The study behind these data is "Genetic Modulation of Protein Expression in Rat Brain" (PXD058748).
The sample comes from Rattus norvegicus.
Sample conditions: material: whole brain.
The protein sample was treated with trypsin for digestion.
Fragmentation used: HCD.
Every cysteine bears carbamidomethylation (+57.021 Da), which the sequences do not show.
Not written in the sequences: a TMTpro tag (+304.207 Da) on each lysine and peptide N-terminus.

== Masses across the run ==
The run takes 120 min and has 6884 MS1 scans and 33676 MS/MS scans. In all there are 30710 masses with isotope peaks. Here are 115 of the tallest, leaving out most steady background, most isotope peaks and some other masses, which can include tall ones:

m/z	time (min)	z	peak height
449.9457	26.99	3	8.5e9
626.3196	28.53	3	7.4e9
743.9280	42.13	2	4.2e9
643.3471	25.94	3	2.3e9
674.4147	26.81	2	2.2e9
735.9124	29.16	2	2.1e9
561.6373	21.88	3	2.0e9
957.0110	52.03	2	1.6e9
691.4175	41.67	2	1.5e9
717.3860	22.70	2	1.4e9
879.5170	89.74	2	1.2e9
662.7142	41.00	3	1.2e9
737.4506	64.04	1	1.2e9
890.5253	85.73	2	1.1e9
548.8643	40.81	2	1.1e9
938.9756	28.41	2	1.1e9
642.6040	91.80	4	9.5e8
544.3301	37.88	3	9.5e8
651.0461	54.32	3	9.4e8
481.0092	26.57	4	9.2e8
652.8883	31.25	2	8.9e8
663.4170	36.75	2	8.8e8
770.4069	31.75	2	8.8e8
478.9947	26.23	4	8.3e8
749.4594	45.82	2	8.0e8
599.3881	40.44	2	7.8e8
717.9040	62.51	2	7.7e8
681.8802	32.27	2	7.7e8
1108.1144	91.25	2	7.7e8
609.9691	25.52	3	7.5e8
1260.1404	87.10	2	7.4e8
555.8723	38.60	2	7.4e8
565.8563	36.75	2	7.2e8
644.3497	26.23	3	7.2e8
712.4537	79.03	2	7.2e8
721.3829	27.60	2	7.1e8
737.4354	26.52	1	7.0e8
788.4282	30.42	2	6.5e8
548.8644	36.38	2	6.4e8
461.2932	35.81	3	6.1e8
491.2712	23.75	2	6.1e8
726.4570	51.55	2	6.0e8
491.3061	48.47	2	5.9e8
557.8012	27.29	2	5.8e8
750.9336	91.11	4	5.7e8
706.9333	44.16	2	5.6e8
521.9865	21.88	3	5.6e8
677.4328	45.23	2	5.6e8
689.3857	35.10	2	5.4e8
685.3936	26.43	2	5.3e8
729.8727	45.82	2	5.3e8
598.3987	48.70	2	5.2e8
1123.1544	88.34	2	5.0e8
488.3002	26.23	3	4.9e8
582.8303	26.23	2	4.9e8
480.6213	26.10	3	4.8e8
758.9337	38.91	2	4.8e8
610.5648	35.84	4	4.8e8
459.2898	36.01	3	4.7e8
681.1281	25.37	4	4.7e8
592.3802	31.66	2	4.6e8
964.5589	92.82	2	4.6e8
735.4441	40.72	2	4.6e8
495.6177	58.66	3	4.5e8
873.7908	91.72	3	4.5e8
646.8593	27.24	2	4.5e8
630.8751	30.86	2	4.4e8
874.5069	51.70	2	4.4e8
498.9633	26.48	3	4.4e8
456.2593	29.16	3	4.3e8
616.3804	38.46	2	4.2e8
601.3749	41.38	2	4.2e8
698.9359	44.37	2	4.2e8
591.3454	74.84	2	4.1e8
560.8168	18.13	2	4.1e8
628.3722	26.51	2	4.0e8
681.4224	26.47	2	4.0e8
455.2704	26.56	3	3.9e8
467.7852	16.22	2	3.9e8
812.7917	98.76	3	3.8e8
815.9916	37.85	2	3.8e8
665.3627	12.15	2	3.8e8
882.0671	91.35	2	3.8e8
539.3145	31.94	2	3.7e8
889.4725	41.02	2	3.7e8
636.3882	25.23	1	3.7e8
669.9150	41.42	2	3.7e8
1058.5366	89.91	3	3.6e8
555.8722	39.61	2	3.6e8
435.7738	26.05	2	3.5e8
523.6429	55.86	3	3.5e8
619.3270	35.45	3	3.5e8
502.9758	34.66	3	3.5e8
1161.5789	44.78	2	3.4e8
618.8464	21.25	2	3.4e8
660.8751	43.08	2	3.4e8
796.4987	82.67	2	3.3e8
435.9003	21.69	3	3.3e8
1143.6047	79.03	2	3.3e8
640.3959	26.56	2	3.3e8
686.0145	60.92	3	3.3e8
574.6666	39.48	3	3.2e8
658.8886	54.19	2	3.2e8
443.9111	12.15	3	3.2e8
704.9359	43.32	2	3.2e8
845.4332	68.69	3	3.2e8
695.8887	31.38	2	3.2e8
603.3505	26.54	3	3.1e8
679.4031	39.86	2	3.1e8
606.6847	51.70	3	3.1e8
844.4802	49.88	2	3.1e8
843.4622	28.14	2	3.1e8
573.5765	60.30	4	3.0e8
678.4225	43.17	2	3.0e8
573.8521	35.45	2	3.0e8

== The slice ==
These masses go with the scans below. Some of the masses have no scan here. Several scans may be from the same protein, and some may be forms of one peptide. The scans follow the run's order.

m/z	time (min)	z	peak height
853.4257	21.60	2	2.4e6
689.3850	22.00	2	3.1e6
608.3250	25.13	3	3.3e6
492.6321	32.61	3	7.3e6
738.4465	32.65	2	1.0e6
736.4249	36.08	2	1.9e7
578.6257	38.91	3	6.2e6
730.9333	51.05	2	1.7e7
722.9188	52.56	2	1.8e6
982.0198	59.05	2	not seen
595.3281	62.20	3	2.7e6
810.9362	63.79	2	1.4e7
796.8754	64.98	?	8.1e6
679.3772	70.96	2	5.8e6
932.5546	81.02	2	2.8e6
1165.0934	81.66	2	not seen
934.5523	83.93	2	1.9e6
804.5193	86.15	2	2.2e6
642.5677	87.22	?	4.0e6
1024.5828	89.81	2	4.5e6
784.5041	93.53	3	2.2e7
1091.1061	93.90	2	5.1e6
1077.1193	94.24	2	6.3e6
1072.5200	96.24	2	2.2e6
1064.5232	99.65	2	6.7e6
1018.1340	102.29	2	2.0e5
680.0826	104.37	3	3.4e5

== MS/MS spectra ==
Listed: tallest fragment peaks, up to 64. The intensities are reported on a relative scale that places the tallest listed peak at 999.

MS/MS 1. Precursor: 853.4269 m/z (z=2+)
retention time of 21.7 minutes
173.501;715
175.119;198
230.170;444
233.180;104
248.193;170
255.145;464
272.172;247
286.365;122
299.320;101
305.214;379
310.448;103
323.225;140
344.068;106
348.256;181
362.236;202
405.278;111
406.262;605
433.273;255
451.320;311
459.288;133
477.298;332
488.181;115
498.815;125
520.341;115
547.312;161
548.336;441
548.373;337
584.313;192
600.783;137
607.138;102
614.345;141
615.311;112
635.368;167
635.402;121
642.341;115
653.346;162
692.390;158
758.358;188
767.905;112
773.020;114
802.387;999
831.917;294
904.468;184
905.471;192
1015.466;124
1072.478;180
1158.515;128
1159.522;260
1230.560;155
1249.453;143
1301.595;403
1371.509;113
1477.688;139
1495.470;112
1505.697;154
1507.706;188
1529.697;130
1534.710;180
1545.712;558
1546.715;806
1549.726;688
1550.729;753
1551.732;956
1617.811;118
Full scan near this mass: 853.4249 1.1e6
Marked peaks: 175.119 y1+ +R, 272.172 y2+ +P, 584.313 y6+, 802.387 y8+ +SM, 1158.515 y12+, 406.262 b1+ +T, 477.298 b2+ +A, 548.336 b3+ +A, 635.368 b4+ +S, 692.390 b5+ +G, 904.468 b7+ +PD, 255.145 y2-NH3+, 459.288 b2-H2O+, 520.341 a3+, 488.181 internal PDSMG, 305.214 intact tag, 905.471 b7+ iso1
Interpretation: TAASGPDSMGGPTPR
Probability correct: 99%
From: Protein YIF1 (Yif1a, F7F3S4)

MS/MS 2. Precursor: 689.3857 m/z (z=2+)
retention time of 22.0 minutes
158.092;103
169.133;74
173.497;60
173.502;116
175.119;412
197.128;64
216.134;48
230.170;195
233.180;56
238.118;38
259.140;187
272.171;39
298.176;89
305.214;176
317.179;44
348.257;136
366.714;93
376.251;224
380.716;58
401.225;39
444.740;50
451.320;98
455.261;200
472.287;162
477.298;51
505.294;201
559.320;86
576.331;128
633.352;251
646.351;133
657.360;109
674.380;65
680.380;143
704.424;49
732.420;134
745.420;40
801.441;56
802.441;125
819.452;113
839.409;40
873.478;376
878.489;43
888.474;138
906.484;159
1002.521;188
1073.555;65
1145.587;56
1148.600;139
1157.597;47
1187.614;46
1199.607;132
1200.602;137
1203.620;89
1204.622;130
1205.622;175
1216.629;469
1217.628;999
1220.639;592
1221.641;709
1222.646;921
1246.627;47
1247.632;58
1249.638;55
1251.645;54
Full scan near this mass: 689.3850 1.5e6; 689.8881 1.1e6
Marked peaks: 175.119 y1+ +R, 472.287 y4+ +PVT, 559.320 y5+ +S, 646.351 y6+ +S, 745.420 y7+ +V, 802.441 y8+ +G, 873.478 y9+ +A, 1002.521 y10+ +E, 376.251 b1+ +A, 505.294 b2+ +E, 576.331 b3+ +A, 633.352 b4+ +G, 732.420 b5+ +V, 819.452 b6+ +S, 906.484 b7+ +S, 158.092 y1-NH3+, 259.140 y2-NH3+, 455.261 y4-NH3+, 801.441 b6-H2O+, 888.474 b7-H2O+, 348.257 a1+, 477.298 a2+, 704.424 a5+, 878.489 a7+, 680.380 precursor-H2O++, 298.176 internal PVT, 305.214 intact tag
Interpretation: AEAGVSSPVTR
Probability correct: 99%
From: Unconventional myosin-IXb (Myo9b, Q63358)

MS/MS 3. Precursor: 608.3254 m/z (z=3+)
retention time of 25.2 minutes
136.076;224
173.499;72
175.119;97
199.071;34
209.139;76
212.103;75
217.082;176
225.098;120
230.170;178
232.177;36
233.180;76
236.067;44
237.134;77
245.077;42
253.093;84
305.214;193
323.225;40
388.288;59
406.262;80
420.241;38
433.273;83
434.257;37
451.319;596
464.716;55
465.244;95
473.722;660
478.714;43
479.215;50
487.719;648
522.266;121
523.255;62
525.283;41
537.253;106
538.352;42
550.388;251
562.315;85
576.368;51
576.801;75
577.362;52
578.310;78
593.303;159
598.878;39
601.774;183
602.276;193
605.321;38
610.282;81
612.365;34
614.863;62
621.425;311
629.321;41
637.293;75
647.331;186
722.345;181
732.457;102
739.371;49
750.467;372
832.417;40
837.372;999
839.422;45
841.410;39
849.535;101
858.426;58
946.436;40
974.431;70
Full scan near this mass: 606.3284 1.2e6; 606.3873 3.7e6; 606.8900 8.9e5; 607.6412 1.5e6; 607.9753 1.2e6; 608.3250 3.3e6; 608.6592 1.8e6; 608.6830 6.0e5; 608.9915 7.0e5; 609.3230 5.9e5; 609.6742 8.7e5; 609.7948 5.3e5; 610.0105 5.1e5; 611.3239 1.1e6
Marked peaks: 451.319 y1+ +K, 550.388 y2+ +V, 621.425 y3+ +A, 750.467 y4+ +E, 849.535 y5+ +V, 465.244 b1+ +C, 522.266 b2+ +G, 593.303 b3+ +A, 722.345 b4+ +E, 837.372 b5+ +D, 974.431 b6+ +H, 487.719 b6++, 537.253 b7++ +V, 601.774 b8++ +E, 637.293 b9++ +A, 732.457 y4-H2O+, 478.714 b6-H2O++, 946.436 a6+, 209.139 internal HV-CO, 217.082 internal ED-CO, 225.098 internal DH-CO, 237.134 internal HV, 245.077 internal ED, 253.093 internal DH, 305.214 intact tag, 479.215 b6-H2O++ iso1, 602.276 b8++ iso1
Interpretation: CGAEDHVEAVK
Probability correct: 99%
From: Alanyl-tRNA editing protein Aarsd1 (Aarsd1, Q5XI97)

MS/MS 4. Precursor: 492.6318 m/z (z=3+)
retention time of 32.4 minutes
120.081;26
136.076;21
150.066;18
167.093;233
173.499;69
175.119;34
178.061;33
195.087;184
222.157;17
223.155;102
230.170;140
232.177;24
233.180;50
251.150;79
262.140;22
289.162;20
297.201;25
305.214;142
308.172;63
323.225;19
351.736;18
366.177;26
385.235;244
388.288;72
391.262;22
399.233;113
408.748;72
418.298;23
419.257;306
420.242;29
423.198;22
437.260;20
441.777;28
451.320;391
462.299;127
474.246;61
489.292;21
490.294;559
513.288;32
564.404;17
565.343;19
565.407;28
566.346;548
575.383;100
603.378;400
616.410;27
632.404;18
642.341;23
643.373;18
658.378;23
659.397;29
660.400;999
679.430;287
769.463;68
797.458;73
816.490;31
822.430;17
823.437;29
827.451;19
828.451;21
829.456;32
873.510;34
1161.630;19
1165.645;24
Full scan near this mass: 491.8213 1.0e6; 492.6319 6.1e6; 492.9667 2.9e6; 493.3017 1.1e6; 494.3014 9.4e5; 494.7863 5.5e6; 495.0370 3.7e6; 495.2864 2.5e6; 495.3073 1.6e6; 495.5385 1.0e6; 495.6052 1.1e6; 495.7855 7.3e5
Marked peaks: 451.320 y1+ +K, 566.346 y2+ +D, 679.430 y3+ +I, 816.490 y4+ +H, 408.748 y4++, 873.510 y5+ +G, 437.260 y5++, 419.257 b1+ +N, 490.294 b2+ +A, 603.378 b3+ +L, 660.400 b4+ +G, 797.458 b5+ +H, 399.233 b5++, 513.288 b7++ +ID, 643.373 b4-NH3+, 391.262 a1+, 462.299 a2+, 575.383 a3+, 632.404 a4+, 769.463 a5+, 167.093 internal GH-CO, 195.087 internal GH, 223.155 internal HI-CO, 251.150 internal HI, 308.172 internal LGH, 366.177 internal HID, 423.198 internal GHID, 305.214 intact tag
Interpretation: NALGHIDK
Probability correct: 99%
From: Centrosomal protein 170 (Cep170, A0A0G2K315)

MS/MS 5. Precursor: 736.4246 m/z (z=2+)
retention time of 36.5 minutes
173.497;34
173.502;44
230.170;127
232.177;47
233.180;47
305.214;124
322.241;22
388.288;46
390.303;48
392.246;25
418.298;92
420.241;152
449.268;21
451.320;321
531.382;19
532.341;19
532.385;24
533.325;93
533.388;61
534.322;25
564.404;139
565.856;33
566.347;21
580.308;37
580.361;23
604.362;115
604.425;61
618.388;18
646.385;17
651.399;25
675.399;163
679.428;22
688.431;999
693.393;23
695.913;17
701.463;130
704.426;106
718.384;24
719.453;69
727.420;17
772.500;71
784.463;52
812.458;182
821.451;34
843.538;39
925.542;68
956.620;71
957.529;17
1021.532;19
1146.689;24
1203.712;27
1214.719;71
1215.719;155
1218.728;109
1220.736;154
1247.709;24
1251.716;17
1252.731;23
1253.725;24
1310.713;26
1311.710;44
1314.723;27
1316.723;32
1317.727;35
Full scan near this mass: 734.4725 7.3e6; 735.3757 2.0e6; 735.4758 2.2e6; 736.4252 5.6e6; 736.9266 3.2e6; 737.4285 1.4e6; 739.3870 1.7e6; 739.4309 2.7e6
Marked peaks: 451.320 y1+ +K, 580.361 y2+ +E, 651.399 y3+ +A, 392.246 b1+ +S, 449.268 b2+ +G, 580.308 b3+ +M, 693.393 b4+ +L, 821.451 b5+ +Q, 1021.532 b7+ +AE, 727.420 precursor-H2O++, 305.214 intact tag
Interpretation: SGMLQAEK
Probability correct: 90%
From: Nucleoprotein TPR (Tpr, F1MA98)

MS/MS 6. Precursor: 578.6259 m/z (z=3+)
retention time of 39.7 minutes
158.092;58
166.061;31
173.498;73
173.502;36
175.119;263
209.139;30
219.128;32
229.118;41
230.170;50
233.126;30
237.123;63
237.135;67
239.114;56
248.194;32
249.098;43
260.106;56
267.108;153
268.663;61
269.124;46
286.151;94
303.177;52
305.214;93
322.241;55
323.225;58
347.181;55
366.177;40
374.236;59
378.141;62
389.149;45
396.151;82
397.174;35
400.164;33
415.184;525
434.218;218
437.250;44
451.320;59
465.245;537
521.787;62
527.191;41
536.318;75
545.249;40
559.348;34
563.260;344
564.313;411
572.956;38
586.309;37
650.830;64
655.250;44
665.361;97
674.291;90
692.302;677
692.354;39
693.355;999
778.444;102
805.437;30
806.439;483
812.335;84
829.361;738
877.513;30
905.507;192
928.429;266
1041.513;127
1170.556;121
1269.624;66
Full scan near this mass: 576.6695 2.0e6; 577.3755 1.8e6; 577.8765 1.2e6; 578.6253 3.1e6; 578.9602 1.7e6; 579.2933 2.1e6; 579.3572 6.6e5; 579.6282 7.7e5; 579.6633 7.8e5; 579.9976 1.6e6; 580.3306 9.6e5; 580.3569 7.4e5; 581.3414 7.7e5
Marked peaks: 175.119 y1+ +R, 303.177 y2+ +Q, 434.218 y3+ +M, 563.260 y4+ +E, 692.302 y5+ +E, 829.361 y6+ +H, 415.184 y6++, 928.429 y7+ +V, 1041.513 y8+ +L, 1170.556 y9+ +E, 1269.624 y10+ +V, 465.245 b1+ +C, 564.313 b2+ +V, 693.355 b3+ +E, 806.439 b4+ +L, 905.507 b5+ +V, 521.787 b6++ +H, 586.309 b7++ +E, 650.830 b8++ +E, 158.092 y1-NH3+, 286.151 y2-NH3+, 545.249 y4-H2O+, 674.291 y5-H2O+, 812.335 y6-NH3+, 437.250 a1+, 536.318 a2+, 665.361 a3+, 778.444 a4+, 877.513 a5+, 209.139 internal VH-CO, 229.118 internal VE, 237.135 internal VH, 239.114 internal HE-CO, 249.098 internal HE-H2O, 260.106 internal MQ, 267.108 internal HE, 366.177 internal VHE, 378.141 internal HEE-H2O, 389.149 internal EMQ, 396.151 internal HEE, 527.191 internal HEEM, 305.214 intact tag
Interpretation: CVELVHEEMQR
Probability correct: 99%
From: Dynamin-1-like protein (Dnm1l, O35303)

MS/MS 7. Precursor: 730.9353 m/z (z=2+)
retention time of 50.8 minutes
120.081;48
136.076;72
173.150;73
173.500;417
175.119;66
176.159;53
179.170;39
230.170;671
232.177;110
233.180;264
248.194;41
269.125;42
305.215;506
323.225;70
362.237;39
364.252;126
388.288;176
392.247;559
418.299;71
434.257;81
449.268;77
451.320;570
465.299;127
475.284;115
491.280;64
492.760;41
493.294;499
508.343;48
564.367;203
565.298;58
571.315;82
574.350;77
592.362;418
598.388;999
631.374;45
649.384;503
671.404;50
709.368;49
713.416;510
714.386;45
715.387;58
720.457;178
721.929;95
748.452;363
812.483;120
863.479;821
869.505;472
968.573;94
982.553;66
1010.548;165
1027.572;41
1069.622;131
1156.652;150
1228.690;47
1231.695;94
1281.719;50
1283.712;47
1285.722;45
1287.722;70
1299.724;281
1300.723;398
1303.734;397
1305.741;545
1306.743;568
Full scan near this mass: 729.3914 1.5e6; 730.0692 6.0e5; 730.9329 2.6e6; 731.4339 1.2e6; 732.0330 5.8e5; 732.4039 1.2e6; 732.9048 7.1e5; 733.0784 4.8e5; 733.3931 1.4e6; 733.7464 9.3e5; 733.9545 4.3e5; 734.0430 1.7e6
Marked peaks: 451.320 y1+ +K, 598.388 y2+ +F, 713.416 y3+ +D, 812.483 y4+ +V, 869.505 y5+ +G, 968.573 y6+ +V, 1069.622 y7+ +T, 392.247 b1+ +S, 493.294 b2+ +T, 592.362 b3+ +V, 649.384 b4+ +G, 748.452 b5+ +V, 863.479 b6+ +D, 1010.548 b7+ +F, 475.284 b2-H2O+, 574.350 b3-H2O+, 631.374 b4-H2O+, 364.252 a1+, 465.299 a2+, 564.367 a3+, 720.457 a5+, 982.553 a7+, 721.929 precursor-H2O++, 120.081 imm F, 305.215 intact tag
Interpretation: STVGVDFK
Probability correct: 99%
From: Ras-related protein Rab-12 (Rab12, P35284)

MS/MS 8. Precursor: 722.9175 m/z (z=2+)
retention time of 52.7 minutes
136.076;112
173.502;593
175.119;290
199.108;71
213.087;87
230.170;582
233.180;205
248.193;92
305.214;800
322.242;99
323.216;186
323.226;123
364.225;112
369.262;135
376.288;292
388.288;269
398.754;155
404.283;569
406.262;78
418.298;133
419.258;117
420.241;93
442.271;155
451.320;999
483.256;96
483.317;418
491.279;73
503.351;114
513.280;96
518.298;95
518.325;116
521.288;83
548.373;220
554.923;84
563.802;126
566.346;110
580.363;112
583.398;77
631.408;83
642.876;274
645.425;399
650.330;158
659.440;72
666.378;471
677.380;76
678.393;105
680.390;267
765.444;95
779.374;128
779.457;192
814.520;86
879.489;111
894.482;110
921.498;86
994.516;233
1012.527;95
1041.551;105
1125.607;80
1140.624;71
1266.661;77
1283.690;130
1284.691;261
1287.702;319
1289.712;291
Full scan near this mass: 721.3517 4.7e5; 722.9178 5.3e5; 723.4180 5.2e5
Marked peaks: 451.320 y1+ +K, 566.346 y2+ +D, 680.390 y3+ +N, 779.457 y4+ +V, 894.482 y5+ +D, 1041.551 y6+ +F, 404.283 b1+ +V, 666.378 b3+ +FD, 765.444 b4+ +V, 879.489 b5+ +N, 994.516 b6+ +D, 376.288 a1+, 305.214 intact tag
Interpretation: VFDVNDK
Probability correct: 99%
From: Ephrin-A5 (Efna5, P97605)

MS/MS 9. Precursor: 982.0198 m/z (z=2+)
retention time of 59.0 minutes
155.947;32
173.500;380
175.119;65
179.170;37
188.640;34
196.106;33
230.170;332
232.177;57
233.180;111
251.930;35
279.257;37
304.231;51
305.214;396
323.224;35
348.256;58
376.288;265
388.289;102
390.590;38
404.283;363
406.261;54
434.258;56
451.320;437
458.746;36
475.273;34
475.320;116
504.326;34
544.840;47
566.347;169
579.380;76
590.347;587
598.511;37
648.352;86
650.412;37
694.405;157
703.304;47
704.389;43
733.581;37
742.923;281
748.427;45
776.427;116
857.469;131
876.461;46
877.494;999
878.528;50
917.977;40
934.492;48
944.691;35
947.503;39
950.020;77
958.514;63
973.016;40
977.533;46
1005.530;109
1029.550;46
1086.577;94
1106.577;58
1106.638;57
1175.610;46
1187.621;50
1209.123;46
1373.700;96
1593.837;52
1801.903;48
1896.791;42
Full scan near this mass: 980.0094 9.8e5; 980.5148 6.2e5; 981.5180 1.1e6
Marked peaks: 451.320 y1+ +K, 566.347 y2+ +D, 694.405 y3+ +Q, 857.469 y4+ +Y, 958.514 y5+ +T, 1029.550 y6+ +A, 1086.577 y7+ +G, 1187.621 y8+ +T, 1373.700 y9+ +W, 404.283 b1+ +V, 475.320 b2+ +A, 590.347 b3+ +D, 776.427 b4+ +W, 934.492 b6+ +TG, 1005.530 b7+ +A, 1106.577 b8+ +T, 376.288 a1+, 748.427 a4+, 977.533 a7+, 973.016 precursor-H2O++, 305.214 intact tag
Interpretation: VADWTGATYQDK
Probability correct: 99%
From: Eukaryotic translation initiation factor 3 subunit D (Eif3d, Q6AYK8)

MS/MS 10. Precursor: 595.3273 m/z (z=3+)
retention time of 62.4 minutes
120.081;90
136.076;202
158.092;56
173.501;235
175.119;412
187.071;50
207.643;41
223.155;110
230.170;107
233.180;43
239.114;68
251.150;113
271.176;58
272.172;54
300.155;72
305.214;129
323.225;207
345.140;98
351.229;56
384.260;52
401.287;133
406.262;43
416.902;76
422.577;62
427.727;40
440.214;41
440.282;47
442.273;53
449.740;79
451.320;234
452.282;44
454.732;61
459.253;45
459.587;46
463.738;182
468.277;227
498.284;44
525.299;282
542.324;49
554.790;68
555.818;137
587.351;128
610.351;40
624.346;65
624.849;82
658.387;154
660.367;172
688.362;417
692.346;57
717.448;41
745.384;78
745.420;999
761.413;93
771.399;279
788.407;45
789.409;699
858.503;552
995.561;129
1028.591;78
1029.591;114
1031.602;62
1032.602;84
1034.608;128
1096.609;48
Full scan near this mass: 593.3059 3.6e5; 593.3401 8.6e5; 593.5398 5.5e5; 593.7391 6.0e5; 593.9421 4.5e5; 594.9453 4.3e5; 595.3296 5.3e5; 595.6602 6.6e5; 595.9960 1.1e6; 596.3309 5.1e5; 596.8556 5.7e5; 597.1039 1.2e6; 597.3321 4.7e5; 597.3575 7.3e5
Marked peaks: 175.119 y1+ +R, 401.287 y3+ +LL, 587.351 y5+ +GE, 658.387 y6+ +A, 745.420 y7+ +S, 858.503 y8+ +L, 995.561 y9+ +H, 498.284 y9++, 1096.609 y10+ +T, 468.277 b1+ +Y, 525.299 b2+ +G, 688.362 b3+ +Y, 789.409 b4+ +T, 463.738 b5++ +H, 692.346 b10++, 158.092 y1-NH3+, 271.176 y2-NH3+, 384.260 y3-NH3+, 771.399 b4-H2O+, 454.732 b5-H2O++, 554.790 b7-H2O++, 440.282 a1+, 660.367 a3+, 761.413 a4+, 187.071 internal GE, 223.155 internal HL-CO, 239.114 internal TH, 251.150 internal HL, 300.155 internal GEL, 345.140 internal SAGE, 136.076 imm Y, 305.214 intact tag
Interpretation: YGYTHLSAGELLR
Probability correct: 99%
From: UMP-CMP kinase (Cmpk1, Q4KM73)

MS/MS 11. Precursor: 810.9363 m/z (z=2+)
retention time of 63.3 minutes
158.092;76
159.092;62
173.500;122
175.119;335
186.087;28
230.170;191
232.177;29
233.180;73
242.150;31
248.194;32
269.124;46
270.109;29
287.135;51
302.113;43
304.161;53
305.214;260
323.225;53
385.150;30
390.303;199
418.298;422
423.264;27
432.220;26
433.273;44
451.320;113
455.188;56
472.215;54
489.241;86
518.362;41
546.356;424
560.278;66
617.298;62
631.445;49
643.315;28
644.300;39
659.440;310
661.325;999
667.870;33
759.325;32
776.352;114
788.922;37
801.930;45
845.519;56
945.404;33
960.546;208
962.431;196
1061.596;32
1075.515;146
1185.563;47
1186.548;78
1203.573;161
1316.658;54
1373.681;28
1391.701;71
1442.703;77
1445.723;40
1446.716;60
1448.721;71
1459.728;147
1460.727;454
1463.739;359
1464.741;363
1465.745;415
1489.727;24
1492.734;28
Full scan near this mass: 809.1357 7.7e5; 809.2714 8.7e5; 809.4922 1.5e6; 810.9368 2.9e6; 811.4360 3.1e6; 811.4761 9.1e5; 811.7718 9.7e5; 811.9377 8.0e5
Marked peaks: 175.119 y1+ +R, 304.161 y2+ +E, 432.220 y3+ +Q, 489.241 y4+ +G, 560.278 y5+ +A, 661.325 y6+ +T, 776.352 y7+ +D, 962.431 y8+ +W, 1075.515 y9+ +I, 1203.573 y10+ +Q, 418.298 b1+ +L, 546.356 b2+ +Q, 659.440 b3+ +I, 845.519 b4+ +W, 960.546 b5+ +D, 1061.596 b6+ +T, 158.092 y1-NH3+, 287.135 y2-NH3+, 472.215 y4-NH3+, 643.315 y6-H2O+, 644.300 y6-NH3+, 759.325 y7-NH3+, 945.404 y8-NH3+, 1185.563 y10-H2O+, 1186.548 y10-NH3+, 390.303 a1+, 518.362 a2+, 631.445 a3+, 801.930 precursor-H2O++, 186.087 internal GQ, 242.150 internal QI, 302.113 internal WD, 159.092 imm W, 305.214 intact tag
Interpretation: LQIWDTAGQER
Probability correct: 50%
Not ruled out: LQLWDTAGQER - 40%
From: Ras-related protein Rab-12 (Rab12, P35284) (or a close relative)

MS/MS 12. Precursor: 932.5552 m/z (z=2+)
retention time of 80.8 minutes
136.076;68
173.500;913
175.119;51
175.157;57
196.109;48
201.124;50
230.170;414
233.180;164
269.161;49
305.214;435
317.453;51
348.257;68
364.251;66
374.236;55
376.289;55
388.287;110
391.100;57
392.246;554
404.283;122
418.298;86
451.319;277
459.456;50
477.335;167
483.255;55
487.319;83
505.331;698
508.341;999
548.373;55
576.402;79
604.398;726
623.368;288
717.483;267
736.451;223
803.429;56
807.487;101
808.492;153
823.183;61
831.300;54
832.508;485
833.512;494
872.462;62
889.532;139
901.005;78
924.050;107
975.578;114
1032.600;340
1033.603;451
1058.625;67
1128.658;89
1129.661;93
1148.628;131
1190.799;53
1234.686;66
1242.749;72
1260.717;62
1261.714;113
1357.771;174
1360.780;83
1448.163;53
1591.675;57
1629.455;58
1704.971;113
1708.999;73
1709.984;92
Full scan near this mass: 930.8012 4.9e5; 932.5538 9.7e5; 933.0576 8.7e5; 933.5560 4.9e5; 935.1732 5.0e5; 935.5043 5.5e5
Marked peaks: 451.319 y1+ +K, 508.341 y2+ +G, 623.368 y3+ +D, 736.451 y4+ +L, 807.487 y5+ +A, 975.578 y7+ +PA, 1032.600 y8+ +G, 1260.717 y10+ +LD, 392.246 b1+ +S, 505.331 b2+ +L, 604.398 b3+ +V, 717.483 b4+ +L, 832.508 b5+ +D, 889.532 b6+ +G, 1128.658 b9+ +PAA, 487.319 b2-H2O+, 364.251 a1+, 477.335 a2+, 576.402 a3+, 924.050 precursor-NH3++, 305.214 intact tag, 833.512 b5+ iso1, 1129.661 b9+ iso1
Interpretation: SLVLDGPAALDGK
Probability correct: 99%
From: Membrane-associated guanylate kinase, WW and PDZ domain-containing protein 1 (Magi1, Q4L1J4)

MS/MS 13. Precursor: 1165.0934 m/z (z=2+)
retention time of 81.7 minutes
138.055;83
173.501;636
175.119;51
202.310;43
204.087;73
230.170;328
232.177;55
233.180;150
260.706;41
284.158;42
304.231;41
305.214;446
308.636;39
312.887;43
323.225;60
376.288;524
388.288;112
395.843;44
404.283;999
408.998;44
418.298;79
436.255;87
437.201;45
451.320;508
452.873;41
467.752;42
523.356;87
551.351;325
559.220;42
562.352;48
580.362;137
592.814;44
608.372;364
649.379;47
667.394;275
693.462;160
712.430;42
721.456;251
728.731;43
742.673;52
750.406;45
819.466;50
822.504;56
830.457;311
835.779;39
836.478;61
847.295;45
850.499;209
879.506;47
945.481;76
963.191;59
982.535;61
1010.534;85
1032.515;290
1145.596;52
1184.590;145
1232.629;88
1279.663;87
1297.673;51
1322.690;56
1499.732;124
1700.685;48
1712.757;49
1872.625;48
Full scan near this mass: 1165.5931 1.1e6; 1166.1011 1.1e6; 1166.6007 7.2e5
Marked peaks: 451.320 y1+ +K, 580.362 y2+ +E, 667.394 y3+ +S, 830.457 y4+ +Y, 945.481 y5+ +D, 1032.515 y6+ +S, 1145.596 y7+ +I, 1232.629 y8+ +S, 404.283 b1+ +V, 551.351 b2+ +F, 608.372 b3+ +G, 721.456 b4+ +I, 850.499 b5+ +E, 1010.534 b6+ +C, 1184.590 b8+ +SS, 1297.673 b9+ +I, 1499.732 b11+ +SD, 562.352 y2-H2O+, 649.379 y3-H2O+, 1279.663 b9-H2O+, 376.288 a1+, 523.356 a2+, 693.462 a4+, 822.504 a5+, 982.535 a6+, 305.214 intact tag
Interpretation: VFGIECSSISDYSEK
Probability correct: 99%
From: Protein arginine methyltransferase 8 (Prmt8, A0ABK0M8P3)

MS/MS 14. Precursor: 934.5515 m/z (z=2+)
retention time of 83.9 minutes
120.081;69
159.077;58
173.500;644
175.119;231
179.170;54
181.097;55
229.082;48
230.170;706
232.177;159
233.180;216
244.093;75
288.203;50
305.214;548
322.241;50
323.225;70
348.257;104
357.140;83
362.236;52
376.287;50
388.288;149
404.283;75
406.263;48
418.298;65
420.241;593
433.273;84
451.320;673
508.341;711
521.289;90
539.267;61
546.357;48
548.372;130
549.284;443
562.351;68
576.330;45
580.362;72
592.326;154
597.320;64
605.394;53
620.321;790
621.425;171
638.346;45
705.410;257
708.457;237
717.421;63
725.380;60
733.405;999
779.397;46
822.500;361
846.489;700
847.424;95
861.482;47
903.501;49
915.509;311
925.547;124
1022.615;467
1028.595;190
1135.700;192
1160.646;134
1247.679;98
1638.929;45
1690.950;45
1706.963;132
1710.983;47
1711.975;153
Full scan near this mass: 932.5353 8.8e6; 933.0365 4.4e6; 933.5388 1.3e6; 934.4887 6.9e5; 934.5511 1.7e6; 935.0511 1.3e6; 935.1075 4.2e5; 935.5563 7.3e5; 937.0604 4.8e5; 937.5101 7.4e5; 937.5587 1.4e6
Marked peaks: 451.320 y1+ +K, 508.341 y2+ +G, 621.425 y3+ +L, 708.457 y4+ +S, 822.500 y5+ +N, 1022.615 y7+ +SI, 1135.700 y8+ +I, 420.241 b1+ +D, 549.284 b2+ +E, 620.321 b3+ +A, 733.405 b4+ +L, 846.489 b5+ +I, 1160.646 b8+ +SIN, 1247.679 b9+ +S, 915.509 b6-H2O+, 1028.595 b7-H2O+, 521.289 a2+, 592.326 a3+, 705.410 a4+, 925.547 precursor-H2O++, 305.214 intact tag
Interpretation: DEALISINSLGK
Probability correct: 99%
From: Glucosidase, alpha; neutral C (Ganc, D4A7G5)

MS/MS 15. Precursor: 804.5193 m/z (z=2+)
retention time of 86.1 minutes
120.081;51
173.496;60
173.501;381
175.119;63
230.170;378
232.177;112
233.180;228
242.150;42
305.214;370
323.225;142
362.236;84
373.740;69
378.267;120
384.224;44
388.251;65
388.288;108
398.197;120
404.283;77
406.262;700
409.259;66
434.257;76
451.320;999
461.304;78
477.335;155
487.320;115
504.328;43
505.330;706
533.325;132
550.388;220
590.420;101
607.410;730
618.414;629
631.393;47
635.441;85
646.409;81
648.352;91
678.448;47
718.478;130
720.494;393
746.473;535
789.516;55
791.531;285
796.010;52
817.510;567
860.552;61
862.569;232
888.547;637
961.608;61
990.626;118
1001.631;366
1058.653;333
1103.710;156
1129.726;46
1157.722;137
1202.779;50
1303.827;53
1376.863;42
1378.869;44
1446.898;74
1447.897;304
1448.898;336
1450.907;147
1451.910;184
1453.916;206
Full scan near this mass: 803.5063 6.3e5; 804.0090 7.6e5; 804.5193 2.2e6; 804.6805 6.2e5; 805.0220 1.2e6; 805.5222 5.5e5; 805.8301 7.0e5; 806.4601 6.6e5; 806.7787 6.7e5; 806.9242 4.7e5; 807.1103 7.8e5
Marked peaks: 451.320 y1+ +K, 550.388 y2+ +V, 607.410 y3+ +G, 720.494 y4+ +L, 791.531 y5+ +A, 862.569 y6+ +A, 990.626 y7+ +Q, 1103.710 y8+ +L, 1202.779 y9+ +V, 406.262 b1+ +T, 505.330 b2+ +V, 618.414 b3+ +L, 746.473 b4+ +Q, 817.510 b5+ +A, 888.547 b6+ +A, 1001.631 b7+ +L, 1058.653 b8+ +G, 1157.722 b9+ +V, 487.320 b2-H2O+, 378.267 a1+, 477.335 a2+, 590.420 a3+, 718.478 a4+, 789.516 a5+, 860.552 a6+, 1129.726 a9+, 796.010 precursor-NH3++, 242.150 internal LQ, 384.224 internal LQAA, 305.214 intact tag
Interpretation: TVLQAALGVK
Probability correct: 99%
From: Alsin (Als2, P0C5Y8)

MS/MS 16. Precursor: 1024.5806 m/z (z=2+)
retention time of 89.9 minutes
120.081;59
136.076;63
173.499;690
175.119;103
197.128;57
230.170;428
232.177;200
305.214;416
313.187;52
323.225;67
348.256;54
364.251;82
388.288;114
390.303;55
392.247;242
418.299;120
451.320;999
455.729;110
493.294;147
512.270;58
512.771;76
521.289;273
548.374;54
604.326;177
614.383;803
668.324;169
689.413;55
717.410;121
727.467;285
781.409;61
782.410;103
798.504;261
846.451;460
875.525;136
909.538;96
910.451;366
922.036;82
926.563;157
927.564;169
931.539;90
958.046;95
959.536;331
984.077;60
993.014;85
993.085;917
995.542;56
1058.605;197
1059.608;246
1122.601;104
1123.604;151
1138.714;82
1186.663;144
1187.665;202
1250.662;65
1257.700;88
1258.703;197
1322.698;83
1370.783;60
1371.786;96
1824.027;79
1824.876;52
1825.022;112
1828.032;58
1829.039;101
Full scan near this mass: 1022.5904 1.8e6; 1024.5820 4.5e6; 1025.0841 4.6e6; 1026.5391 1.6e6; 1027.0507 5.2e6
Marked peaks: 451.320 y1+ +K, 614.383 y2+ +Y, 727.467 y3+ +I, 798.504 y4+ +A, 926.563 y5+ +Q, 1138.714 y7+ +IV, 392.247 b1+ +S, 521.289 b2+ +E, 668.324 b3+ +M[Oxidation], 781.409 b4+ +L, 910.451 b5+ +E, 1122.601 b7+ +IV, 1250.662 b8+ +Q, 909.538 y5-NH3+, 604.326 b3-CH4SO+, 717.410 b4-CH4SO+, 846.451 b5-CH4SO+, 959.536 b6-CH4SO+, 1058.605 b7-CH4SO+, 1186.663 b8-CH4SO+, 1257.700 b9-CH4SO+, 1370.783 b10-CH4SO+, 364.251 a1+, 493.294 a2+, 313.187 internal QAI, 136.076 imm Y, 305.214 intact tag, 927.564 y5+ iso1, 1059.608 b7-CH4SO+ iso1, 1187.665 b8-CH4SO+ iso1, 1371.786 b10-CH4SO+ iso1
Interpretation: SEM[Oxidation]LEIVQAIYK
Probability correct: 99%
From: Hippocalcin-like protein 1 (Hpcal1, P62749)

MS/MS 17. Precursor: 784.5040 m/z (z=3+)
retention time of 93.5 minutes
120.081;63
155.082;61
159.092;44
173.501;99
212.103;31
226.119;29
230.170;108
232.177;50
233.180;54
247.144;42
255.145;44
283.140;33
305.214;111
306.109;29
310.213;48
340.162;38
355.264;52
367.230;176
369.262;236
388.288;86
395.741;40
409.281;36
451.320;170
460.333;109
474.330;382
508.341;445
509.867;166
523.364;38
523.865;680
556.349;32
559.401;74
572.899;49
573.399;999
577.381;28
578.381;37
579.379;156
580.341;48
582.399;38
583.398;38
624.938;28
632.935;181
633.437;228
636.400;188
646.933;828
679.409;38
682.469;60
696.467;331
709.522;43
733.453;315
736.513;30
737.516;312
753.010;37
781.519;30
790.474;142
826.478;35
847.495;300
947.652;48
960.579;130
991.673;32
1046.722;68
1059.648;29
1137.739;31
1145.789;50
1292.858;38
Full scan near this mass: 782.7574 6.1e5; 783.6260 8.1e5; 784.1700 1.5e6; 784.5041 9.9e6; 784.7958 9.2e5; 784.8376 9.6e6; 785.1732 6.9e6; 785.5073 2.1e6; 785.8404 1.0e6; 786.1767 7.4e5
Marked peaks: 451.320 y1+ +K, 508.341 y2+ +G, 579.379 y3+ +A, 636.400 y4+ +G, 733.453 y5+ +P, 367.230 y5++, 790.474 y6+ +G, 395.741 y6++, 847.495 y7+ +G, 960.579 y8+ +L, 1059.648 y9+ +V, 737.516 b1+ +K, 369.262 b1++, 947.652 b3+ +PL, 474.330 b3++, 1046.722 b4+ +V, 523.865 b4++, 1145.789 b5+ +V, 573.399 b5++, 1292.858 b6+ +F, 646.933 b6++, 696.467 b7++ +V, 753.010 b8++ +L, 781.519 b9++ +G, 709.522 a1+, 155.082 internal GP, 212.103 internal GGP, 226.119 internal PGA, 247.144 internal VF, 283.140 internal GPGA, 310.213 internal PLV, 409.281 internal PLVV, 556.349 internal PLVVF, 120.081 imm F, 305.214 intact tag
Interpretation: KPLVVFVLGGPGAGK
Probability correct: 99%
From: UMP-CMP kinase (Cmpk1, Q4KM73)

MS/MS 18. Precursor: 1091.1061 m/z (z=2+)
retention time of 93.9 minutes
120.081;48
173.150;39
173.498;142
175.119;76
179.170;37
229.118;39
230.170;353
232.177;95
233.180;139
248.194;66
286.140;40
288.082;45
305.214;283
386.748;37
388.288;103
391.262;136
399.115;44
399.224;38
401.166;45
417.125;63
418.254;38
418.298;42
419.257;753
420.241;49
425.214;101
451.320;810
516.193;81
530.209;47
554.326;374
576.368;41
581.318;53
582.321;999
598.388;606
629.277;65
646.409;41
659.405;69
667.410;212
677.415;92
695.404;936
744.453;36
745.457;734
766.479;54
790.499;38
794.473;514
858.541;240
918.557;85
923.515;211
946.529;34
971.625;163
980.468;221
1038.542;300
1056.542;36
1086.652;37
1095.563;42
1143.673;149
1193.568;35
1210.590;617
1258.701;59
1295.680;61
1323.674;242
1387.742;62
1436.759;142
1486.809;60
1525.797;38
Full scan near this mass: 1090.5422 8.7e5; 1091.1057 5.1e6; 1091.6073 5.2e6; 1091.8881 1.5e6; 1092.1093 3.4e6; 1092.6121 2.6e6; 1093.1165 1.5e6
Marked peaks: 451.320 y1+ +K, 598.388 y2+ +F, 745.457 y3+ +F, 858.541 y4+ +I, 971.625 y5+ +I, 1086.652 y6+ +D, 1143.673 y7+ +G, 1258.701 y8+ +D, 1387.742 y9+ +E, 1486.809 y10+ +V, 419.257 b1+ +N, 582.321 b2+ +Y, 695.404 b3+ +I, 794.473 b4+ +V, 923.515 b5+ +E, 1038.542 b6+ +D, 1095.563 b7+ +G, 1210.590 b8+ +D, 1323.674 b9+ +I, 1436.759 b10+ +I, 1193.568 b8-NH3+, 391.262 a1+, 554.326 a2+, 667.410 a3+, 766.479 a4+, 1295.680 a9+, 229.118 internal VE, 286.140 internal GDI, 288.082 internal DGD, 399.224 internal GDII, 401.166 internal VEDG, 417.125 internal EDGD, 120.081 imm F, 305.214 intact tag
Interpretation: NYIVEDGDIIFFK
Probability correct: 99%
From: Obg-like ATPase 1 (Ola1, A0JPJ7)

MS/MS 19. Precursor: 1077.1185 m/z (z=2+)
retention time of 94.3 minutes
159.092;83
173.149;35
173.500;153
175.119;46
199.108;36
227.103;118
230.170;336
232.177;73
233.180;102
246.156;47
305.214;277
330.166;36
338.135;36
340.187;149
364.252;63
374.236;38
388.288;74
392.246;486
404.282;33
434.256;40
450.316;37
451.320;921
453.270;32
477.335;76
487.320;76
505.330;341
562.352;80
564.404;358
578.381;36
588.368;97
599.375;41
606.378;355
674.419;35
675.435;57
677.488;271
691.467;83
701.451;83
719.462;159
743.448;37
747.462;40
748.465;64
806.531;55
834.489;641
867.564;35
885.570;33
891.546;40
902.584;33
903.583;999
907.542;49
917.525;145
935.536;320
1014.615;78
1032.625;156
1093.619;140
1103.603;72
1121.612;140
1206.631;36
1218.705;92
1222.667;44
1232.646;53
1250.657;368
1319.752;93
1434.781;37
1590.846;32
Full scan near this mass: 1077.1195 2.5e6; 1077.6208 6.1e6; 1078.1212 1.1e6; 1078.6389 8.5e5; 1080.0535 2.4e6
Marked peaks: 451.320 y1+ +K, 564.404 y2+ +L, 677.488 y3+ +L, 806.531 y4+ +E, 903.583 y5+ +P, 1032.625 y6+ +E, 1218.705 y7+ +W, 1319.752 y8+ +T, 1434.781 y9+ +D, 392.246 b1+ +S, 505.330 b2+ +L, 606.378 b3+ +T, 719.462 b4+ +L, 834.489 b5+ +D, 935.536 b6+ +T, 1121.612 b7+ +W, 1250.657 b8+ +E, 885.570 y5-H2O+, 1014.615 y6-H2O+, 487.320 b2-H2O+, 588.368 b3-H2O+, 701.451 b4-H2O+, 917.525 b6-H2O+, 1103.603 b7-H2O+, 1232.646 b8-H2O+, 364.252 a1+, 477.335 a2+, 578.381 a3+, 691.467 a4+, 907.542 a6+, 1093.619 a7+, 1222.667 a8+, 199.108 internal EP-CO, 227.103 internal EP, 330.166 internal TLD, 340.187 internal PEL, 453.270 internal PELL, 159.092 imm W, 305.214 intact tag
Interpretation: SLTLDTWEPELLK
Probability correct: 99%
From: Arf-GAP with coiled-coil, ANK repeat and PH domain-containing protein 2 (Acap2, Q5FVC7)

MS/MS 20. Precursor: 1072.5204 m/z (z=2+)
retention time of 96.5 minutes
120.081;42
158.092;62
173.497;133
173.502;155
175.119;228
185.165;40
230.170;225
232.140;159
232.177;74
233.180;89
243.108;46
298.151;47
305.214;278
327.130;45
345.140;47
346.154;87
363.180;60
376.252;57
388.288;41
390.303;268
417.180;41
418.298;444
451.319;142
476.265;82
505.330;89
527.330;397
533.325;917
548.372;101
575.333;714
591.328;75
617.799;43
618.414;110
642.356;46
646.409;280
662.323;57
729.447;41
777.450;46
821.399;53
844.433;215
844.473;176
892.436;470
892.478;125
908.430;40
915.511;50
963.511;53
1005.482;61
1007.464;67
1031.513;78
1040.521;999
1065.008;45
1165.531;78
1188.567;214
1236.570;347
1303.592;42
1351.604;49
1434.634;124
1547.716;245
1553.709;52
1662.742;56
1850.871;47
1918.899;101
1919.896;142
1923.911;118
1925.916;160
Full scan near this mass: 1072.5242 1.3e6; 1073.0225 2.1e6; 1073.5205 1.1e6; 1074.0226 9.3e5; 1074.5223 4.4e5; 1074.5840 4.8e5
Marked peaks: 175.119 y1+ +R, 232.140 y2+ +G, 363.180 y3+ +M, 476.265 y4+ +L, 575.333 y5+ +V, 821.399 y7+ +MD, 892.436 y8+ +A, 1007.464 y9+ +D, 1165.531 y11+ +GT, 1236.570 y12+ +A, 1351.604 y13+ +D, 418.298 b1+ +L, 533.325 b2+ +D, 646.409 b3+ +L, 158.092 y1-NH3+, 346.154 y3-NH3+, 1434.634 y14-CH4SO+, 1547.716 y15-CH4SO+, 1662.742 y16-CH4SO+, 729.447 b4-CH4SO+, 844.473 b5-CH4SO+, 915.511 b6-CH4SO+, 390.303 a1+, 505.330 a2+, 618.414 a3+, 1040.521 precursor-CH4SO++, 345.140 internal DAGT, 417.180 internal AMDV, 305.214 intact tag
Interpretation: LDLM[Oxidation]DAGTDAMDVLMGR
Probability correct: 99%
From: Dynamin-1-like protein (Dnm1l, O35303)

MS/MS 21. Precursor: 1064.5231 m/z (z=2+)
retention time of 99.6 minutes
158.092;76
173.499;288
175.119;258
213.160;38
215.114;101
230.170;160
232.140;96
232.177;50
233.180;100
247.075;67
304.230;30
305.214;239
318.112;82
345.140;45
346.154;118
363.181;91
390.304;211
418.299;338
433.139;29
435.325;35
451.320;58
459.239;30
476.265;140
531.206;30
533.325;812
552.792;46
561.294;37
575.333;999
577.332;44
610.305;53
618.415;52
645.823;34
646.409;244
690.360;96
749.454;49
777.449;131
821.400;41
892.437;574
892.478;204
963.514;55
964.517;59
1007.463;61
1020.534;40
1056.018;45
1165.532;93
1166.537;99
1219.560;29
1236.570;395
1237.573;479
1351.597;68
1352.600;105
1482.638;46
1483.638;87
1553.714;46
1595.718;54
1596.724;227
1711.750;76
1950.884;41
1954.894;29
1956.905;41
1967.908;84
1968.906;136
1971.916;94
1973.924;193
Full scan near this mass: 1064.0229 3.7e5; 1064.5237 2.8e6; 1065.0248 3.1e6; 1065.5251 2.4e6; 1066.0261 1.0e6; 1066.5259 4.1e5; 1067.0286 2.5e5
Compared with scan 20, the neutral mass is about 15.99 Da lighter. Shared peaks include that scan's y4+, y5+, y7+, y8+, y9+, y11+, y12+ and y13+.
Marked peaks: 175.119 y1+ +R, 232.140 y2+ +G, 363.181 y3+ +M, 476.265 y4+ +L, 575.333 y5+ +V, 690.360 y6+ +D, 821.400 y7+ +M, 892.437 y8+ +A, 1007.463 y9+ +D, 1165.532 y11+ +GT, 1236.570 y12+ +A, 1351.597 y13+ +D, 1482.638 y14+ +M, 1595.718 y15+ +L, 418.299 b1+ +L, 533.325 b2+ +D, 646.409 b3+ +L, 777.449 b4+ +M, 892.478 b5+ +D, 963.514 b6+ +A, 1020.534 b7+ +G, 1553.714 b12+, 158.092 y1-NH3+, 215.114 y2-NH3+, 346.154 y3-NH3+, 459.239 y4-NH3+, 390.304 a1+, 618.415 a3+, 749.454 a4+, 1056.018 precursor-NH3++, 213.160 internal VL, 247.075 internal MD, 318.112 internal MDA, 345.140 internal DAGT, 433.139 internal DAMD, 305.214 intact tag, 964.517 b6+ iso1, 1166.537 y11+ iso1, 1237.573 y12+ iso1, 1352.600 y13+ iso1
Interpretation: LDLMDAGTDAMDVLMGR
Probability correct: 99%
From: Dynamin-1-like protein (Dnm1l, O35303)

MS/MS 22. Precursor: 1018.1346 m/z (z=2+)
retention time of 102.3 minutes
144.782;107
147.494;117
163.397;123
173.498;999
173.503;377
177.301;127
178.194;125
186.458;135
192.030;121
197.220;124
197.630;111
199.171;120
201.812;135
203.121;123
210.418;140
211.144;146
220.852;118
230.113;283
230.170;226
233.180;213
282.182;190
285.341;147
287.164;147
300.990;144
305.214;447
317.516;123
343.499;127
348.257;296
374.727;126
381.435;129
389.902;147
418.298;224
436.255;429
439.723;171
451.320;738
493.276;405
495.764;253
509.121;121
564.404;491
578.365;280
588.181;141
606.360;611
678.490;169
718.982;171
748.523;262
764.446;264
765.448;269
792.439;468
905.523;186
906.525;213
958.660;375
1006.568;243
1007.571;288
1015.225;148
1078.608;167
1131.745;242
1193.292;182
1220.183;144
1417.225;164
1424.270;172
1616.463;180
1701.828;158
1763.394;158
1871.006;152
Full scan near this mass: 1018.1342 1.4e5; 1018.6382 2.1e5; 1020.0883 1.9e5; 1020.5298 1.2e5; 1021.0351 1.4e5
Marked peaks: 451.320 y1+ +K, 564.404 y2+ +L, 748.523 y4+ +AL, 958.660 y6+ +PI, 436.255 b1+ +M, 493.276 b2+ +G, 606.360 b3+ +L, 792.439 b4+ +W, 905.523 b5+ +I, 1006.568 b6+ +T, 578.365 a3+, 764.446 a4+, 282.182 internal API, 305.214 intact tag, 906.525 b5+ iso1, 1007.571 b6+ iso1
Interpretation: MGLWITAPIALLK
Probability correct: 99%
From: CDP-diacylglycerol--inositol 3-phosphatidyltransferase (Cdipt, P70500)

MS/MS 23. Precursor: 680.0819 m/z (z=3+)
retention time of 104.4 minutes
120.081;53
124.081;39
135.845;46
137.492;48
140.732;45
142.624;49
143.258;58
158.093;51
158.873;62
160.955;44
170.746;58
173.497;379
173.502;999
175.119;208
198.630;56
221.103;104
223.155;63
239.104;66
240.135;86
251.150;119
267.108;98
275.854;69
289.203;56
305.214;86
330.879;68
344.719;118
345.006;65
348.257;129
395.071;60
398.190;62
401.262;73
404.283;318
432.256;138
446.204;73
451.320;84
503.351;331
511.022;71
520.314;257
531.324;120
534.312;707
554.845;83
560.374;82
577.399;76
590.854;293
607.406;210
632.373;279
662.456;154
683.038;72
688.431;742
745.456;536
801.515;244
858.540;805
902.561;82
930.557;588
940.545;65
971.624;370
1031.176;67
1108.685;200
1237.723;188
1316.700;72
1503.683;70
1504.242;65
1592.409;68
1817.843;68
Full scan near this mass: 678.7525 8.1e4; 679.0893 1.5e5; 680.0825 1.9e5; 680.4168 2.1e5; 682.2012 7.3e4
Marked peaks: 175.119 y1+ +R, 432.256 y4+ +GSL, 531.324 y5+ +V, 632.373 y6+ +T, 745.456 y7+ +I, 858.540 y8+ +L, 971.624 y9+ +L, 1108.685 y10+ +H, 554.845 y10++, 1237.723 y11+ +E, 404.283 b1+ +V, 503.351 b2+ +V, 560.374 b3+ +G, 688.431 b4+ +Q, 801.515 b5+ +I, 930.557 b6+ +E, 534.312 b7++ +H, 590.854 b8++ +L, 158.093 y1-NH3+, 902.561 a6+, 223.155 internal HL-CO, 251.150 internal HL, 267.108 internal EH, 305.214 intact tag
Interpretation: VVGQIEHLLITVGSLR
Probability correct: 99%
From: Nuclear receptor interacting protein 3 (Nrip3, D4A2K5)

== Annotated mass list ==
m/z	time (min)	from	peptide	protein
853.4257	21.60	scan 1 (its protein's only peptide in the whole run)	TAASGPDSMGGPTPR	Yif1a (rests on one peptide)
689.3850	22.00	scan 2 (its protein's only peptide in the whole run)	AEAGVSSPVTR	Myo9b (rests on one peptide)
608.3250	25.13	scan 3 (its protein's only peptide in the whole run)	CGAEDHVEAVK	Aarsd1 (rests on one peptide)
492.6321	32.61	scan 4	NALGHIDK	Cep170
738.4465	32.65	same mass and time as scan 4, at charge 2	NALGHIDK	Cep170
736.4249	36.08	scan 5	SGMLQAEK	Tpr
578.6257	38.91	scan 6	CVELVHEEMQR	Dnm1l
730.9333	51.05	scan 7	STVGVDFK	Rab12
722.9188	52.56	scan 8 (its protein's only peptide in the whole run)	VFDVNDK	Efna5 (rests on one peptide)
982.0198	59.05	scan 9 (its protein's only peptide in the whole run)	VADWTGATYQDK	Eif3d (rests on one peptide)
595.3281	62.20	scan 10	YGYTHLSAGELLR	Cmpk1
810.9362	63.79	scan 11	LQIWDTAGQER (I or L uncertain)	Rab12 (or a close relative)
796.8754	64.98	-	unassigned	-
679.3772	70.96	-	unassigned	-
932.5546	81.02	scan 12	SLVLDGPAALDGK	Magi1
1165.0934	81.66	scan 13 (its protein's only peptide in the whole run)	VFGIECSSISDYSEK	Prmt8 (rests on one peptide)
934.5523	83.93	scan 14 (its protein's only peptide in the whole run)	DEALISINSLGK	Ganc (rests on one peptide)
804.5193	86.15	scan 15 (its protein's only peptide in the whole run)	TVLQAALGVK	Als2 (rests on one peptide)
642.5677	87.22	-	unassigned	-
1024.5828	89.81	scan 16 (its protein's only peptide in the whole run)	SEM[Oxidation]LEIVQAIYK	Hpcal1 (rests on one peptide)
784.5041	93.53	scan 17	KPLVVFVLGGPGAGK	Cmpk1
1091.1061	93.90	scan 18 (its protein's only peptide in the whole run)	NYIVEDGDIIFFK	Ola1 (rests on one peptide)
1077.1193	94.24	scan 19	SLTLDTWEPELLK	Acap2
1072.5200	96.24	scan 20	LDLM[Oxidation]DAGTDAMDVLMGR	Dnm1l
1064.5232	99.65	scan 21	LDLMDAGTDAMDVLMGR	Dnm1l
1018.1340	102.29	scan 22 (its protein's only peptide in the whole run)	MGLWITAPIALLK	Cdipt (rests on one peptide)
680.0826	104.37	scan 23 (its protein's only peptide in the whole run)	VVGQIEHLLITVGSLR	Nrip3 (rests on one peptide)

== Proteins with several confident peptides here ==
- Scans 6, 20 and 21: 2 peptides of Dynamin-1-like protein (Dnm1l, O35303). These scans cover residues 230-246 and 444-454 of its 755 residues.
- Scans 7 and 11: 2 peptides of Ras-related protein Rab-12 (Rab12, P35284). These scans cover residues 72-79 and 92-102 of its 243 residues. 1 of the peptides could also come from a close relative.
- Scans 10 and 17: 2 peptides of UMP-CMP kinase (Cmpk1, Q4KM73). These scans cover residues 2-16 and 27-39 of its 196 residues.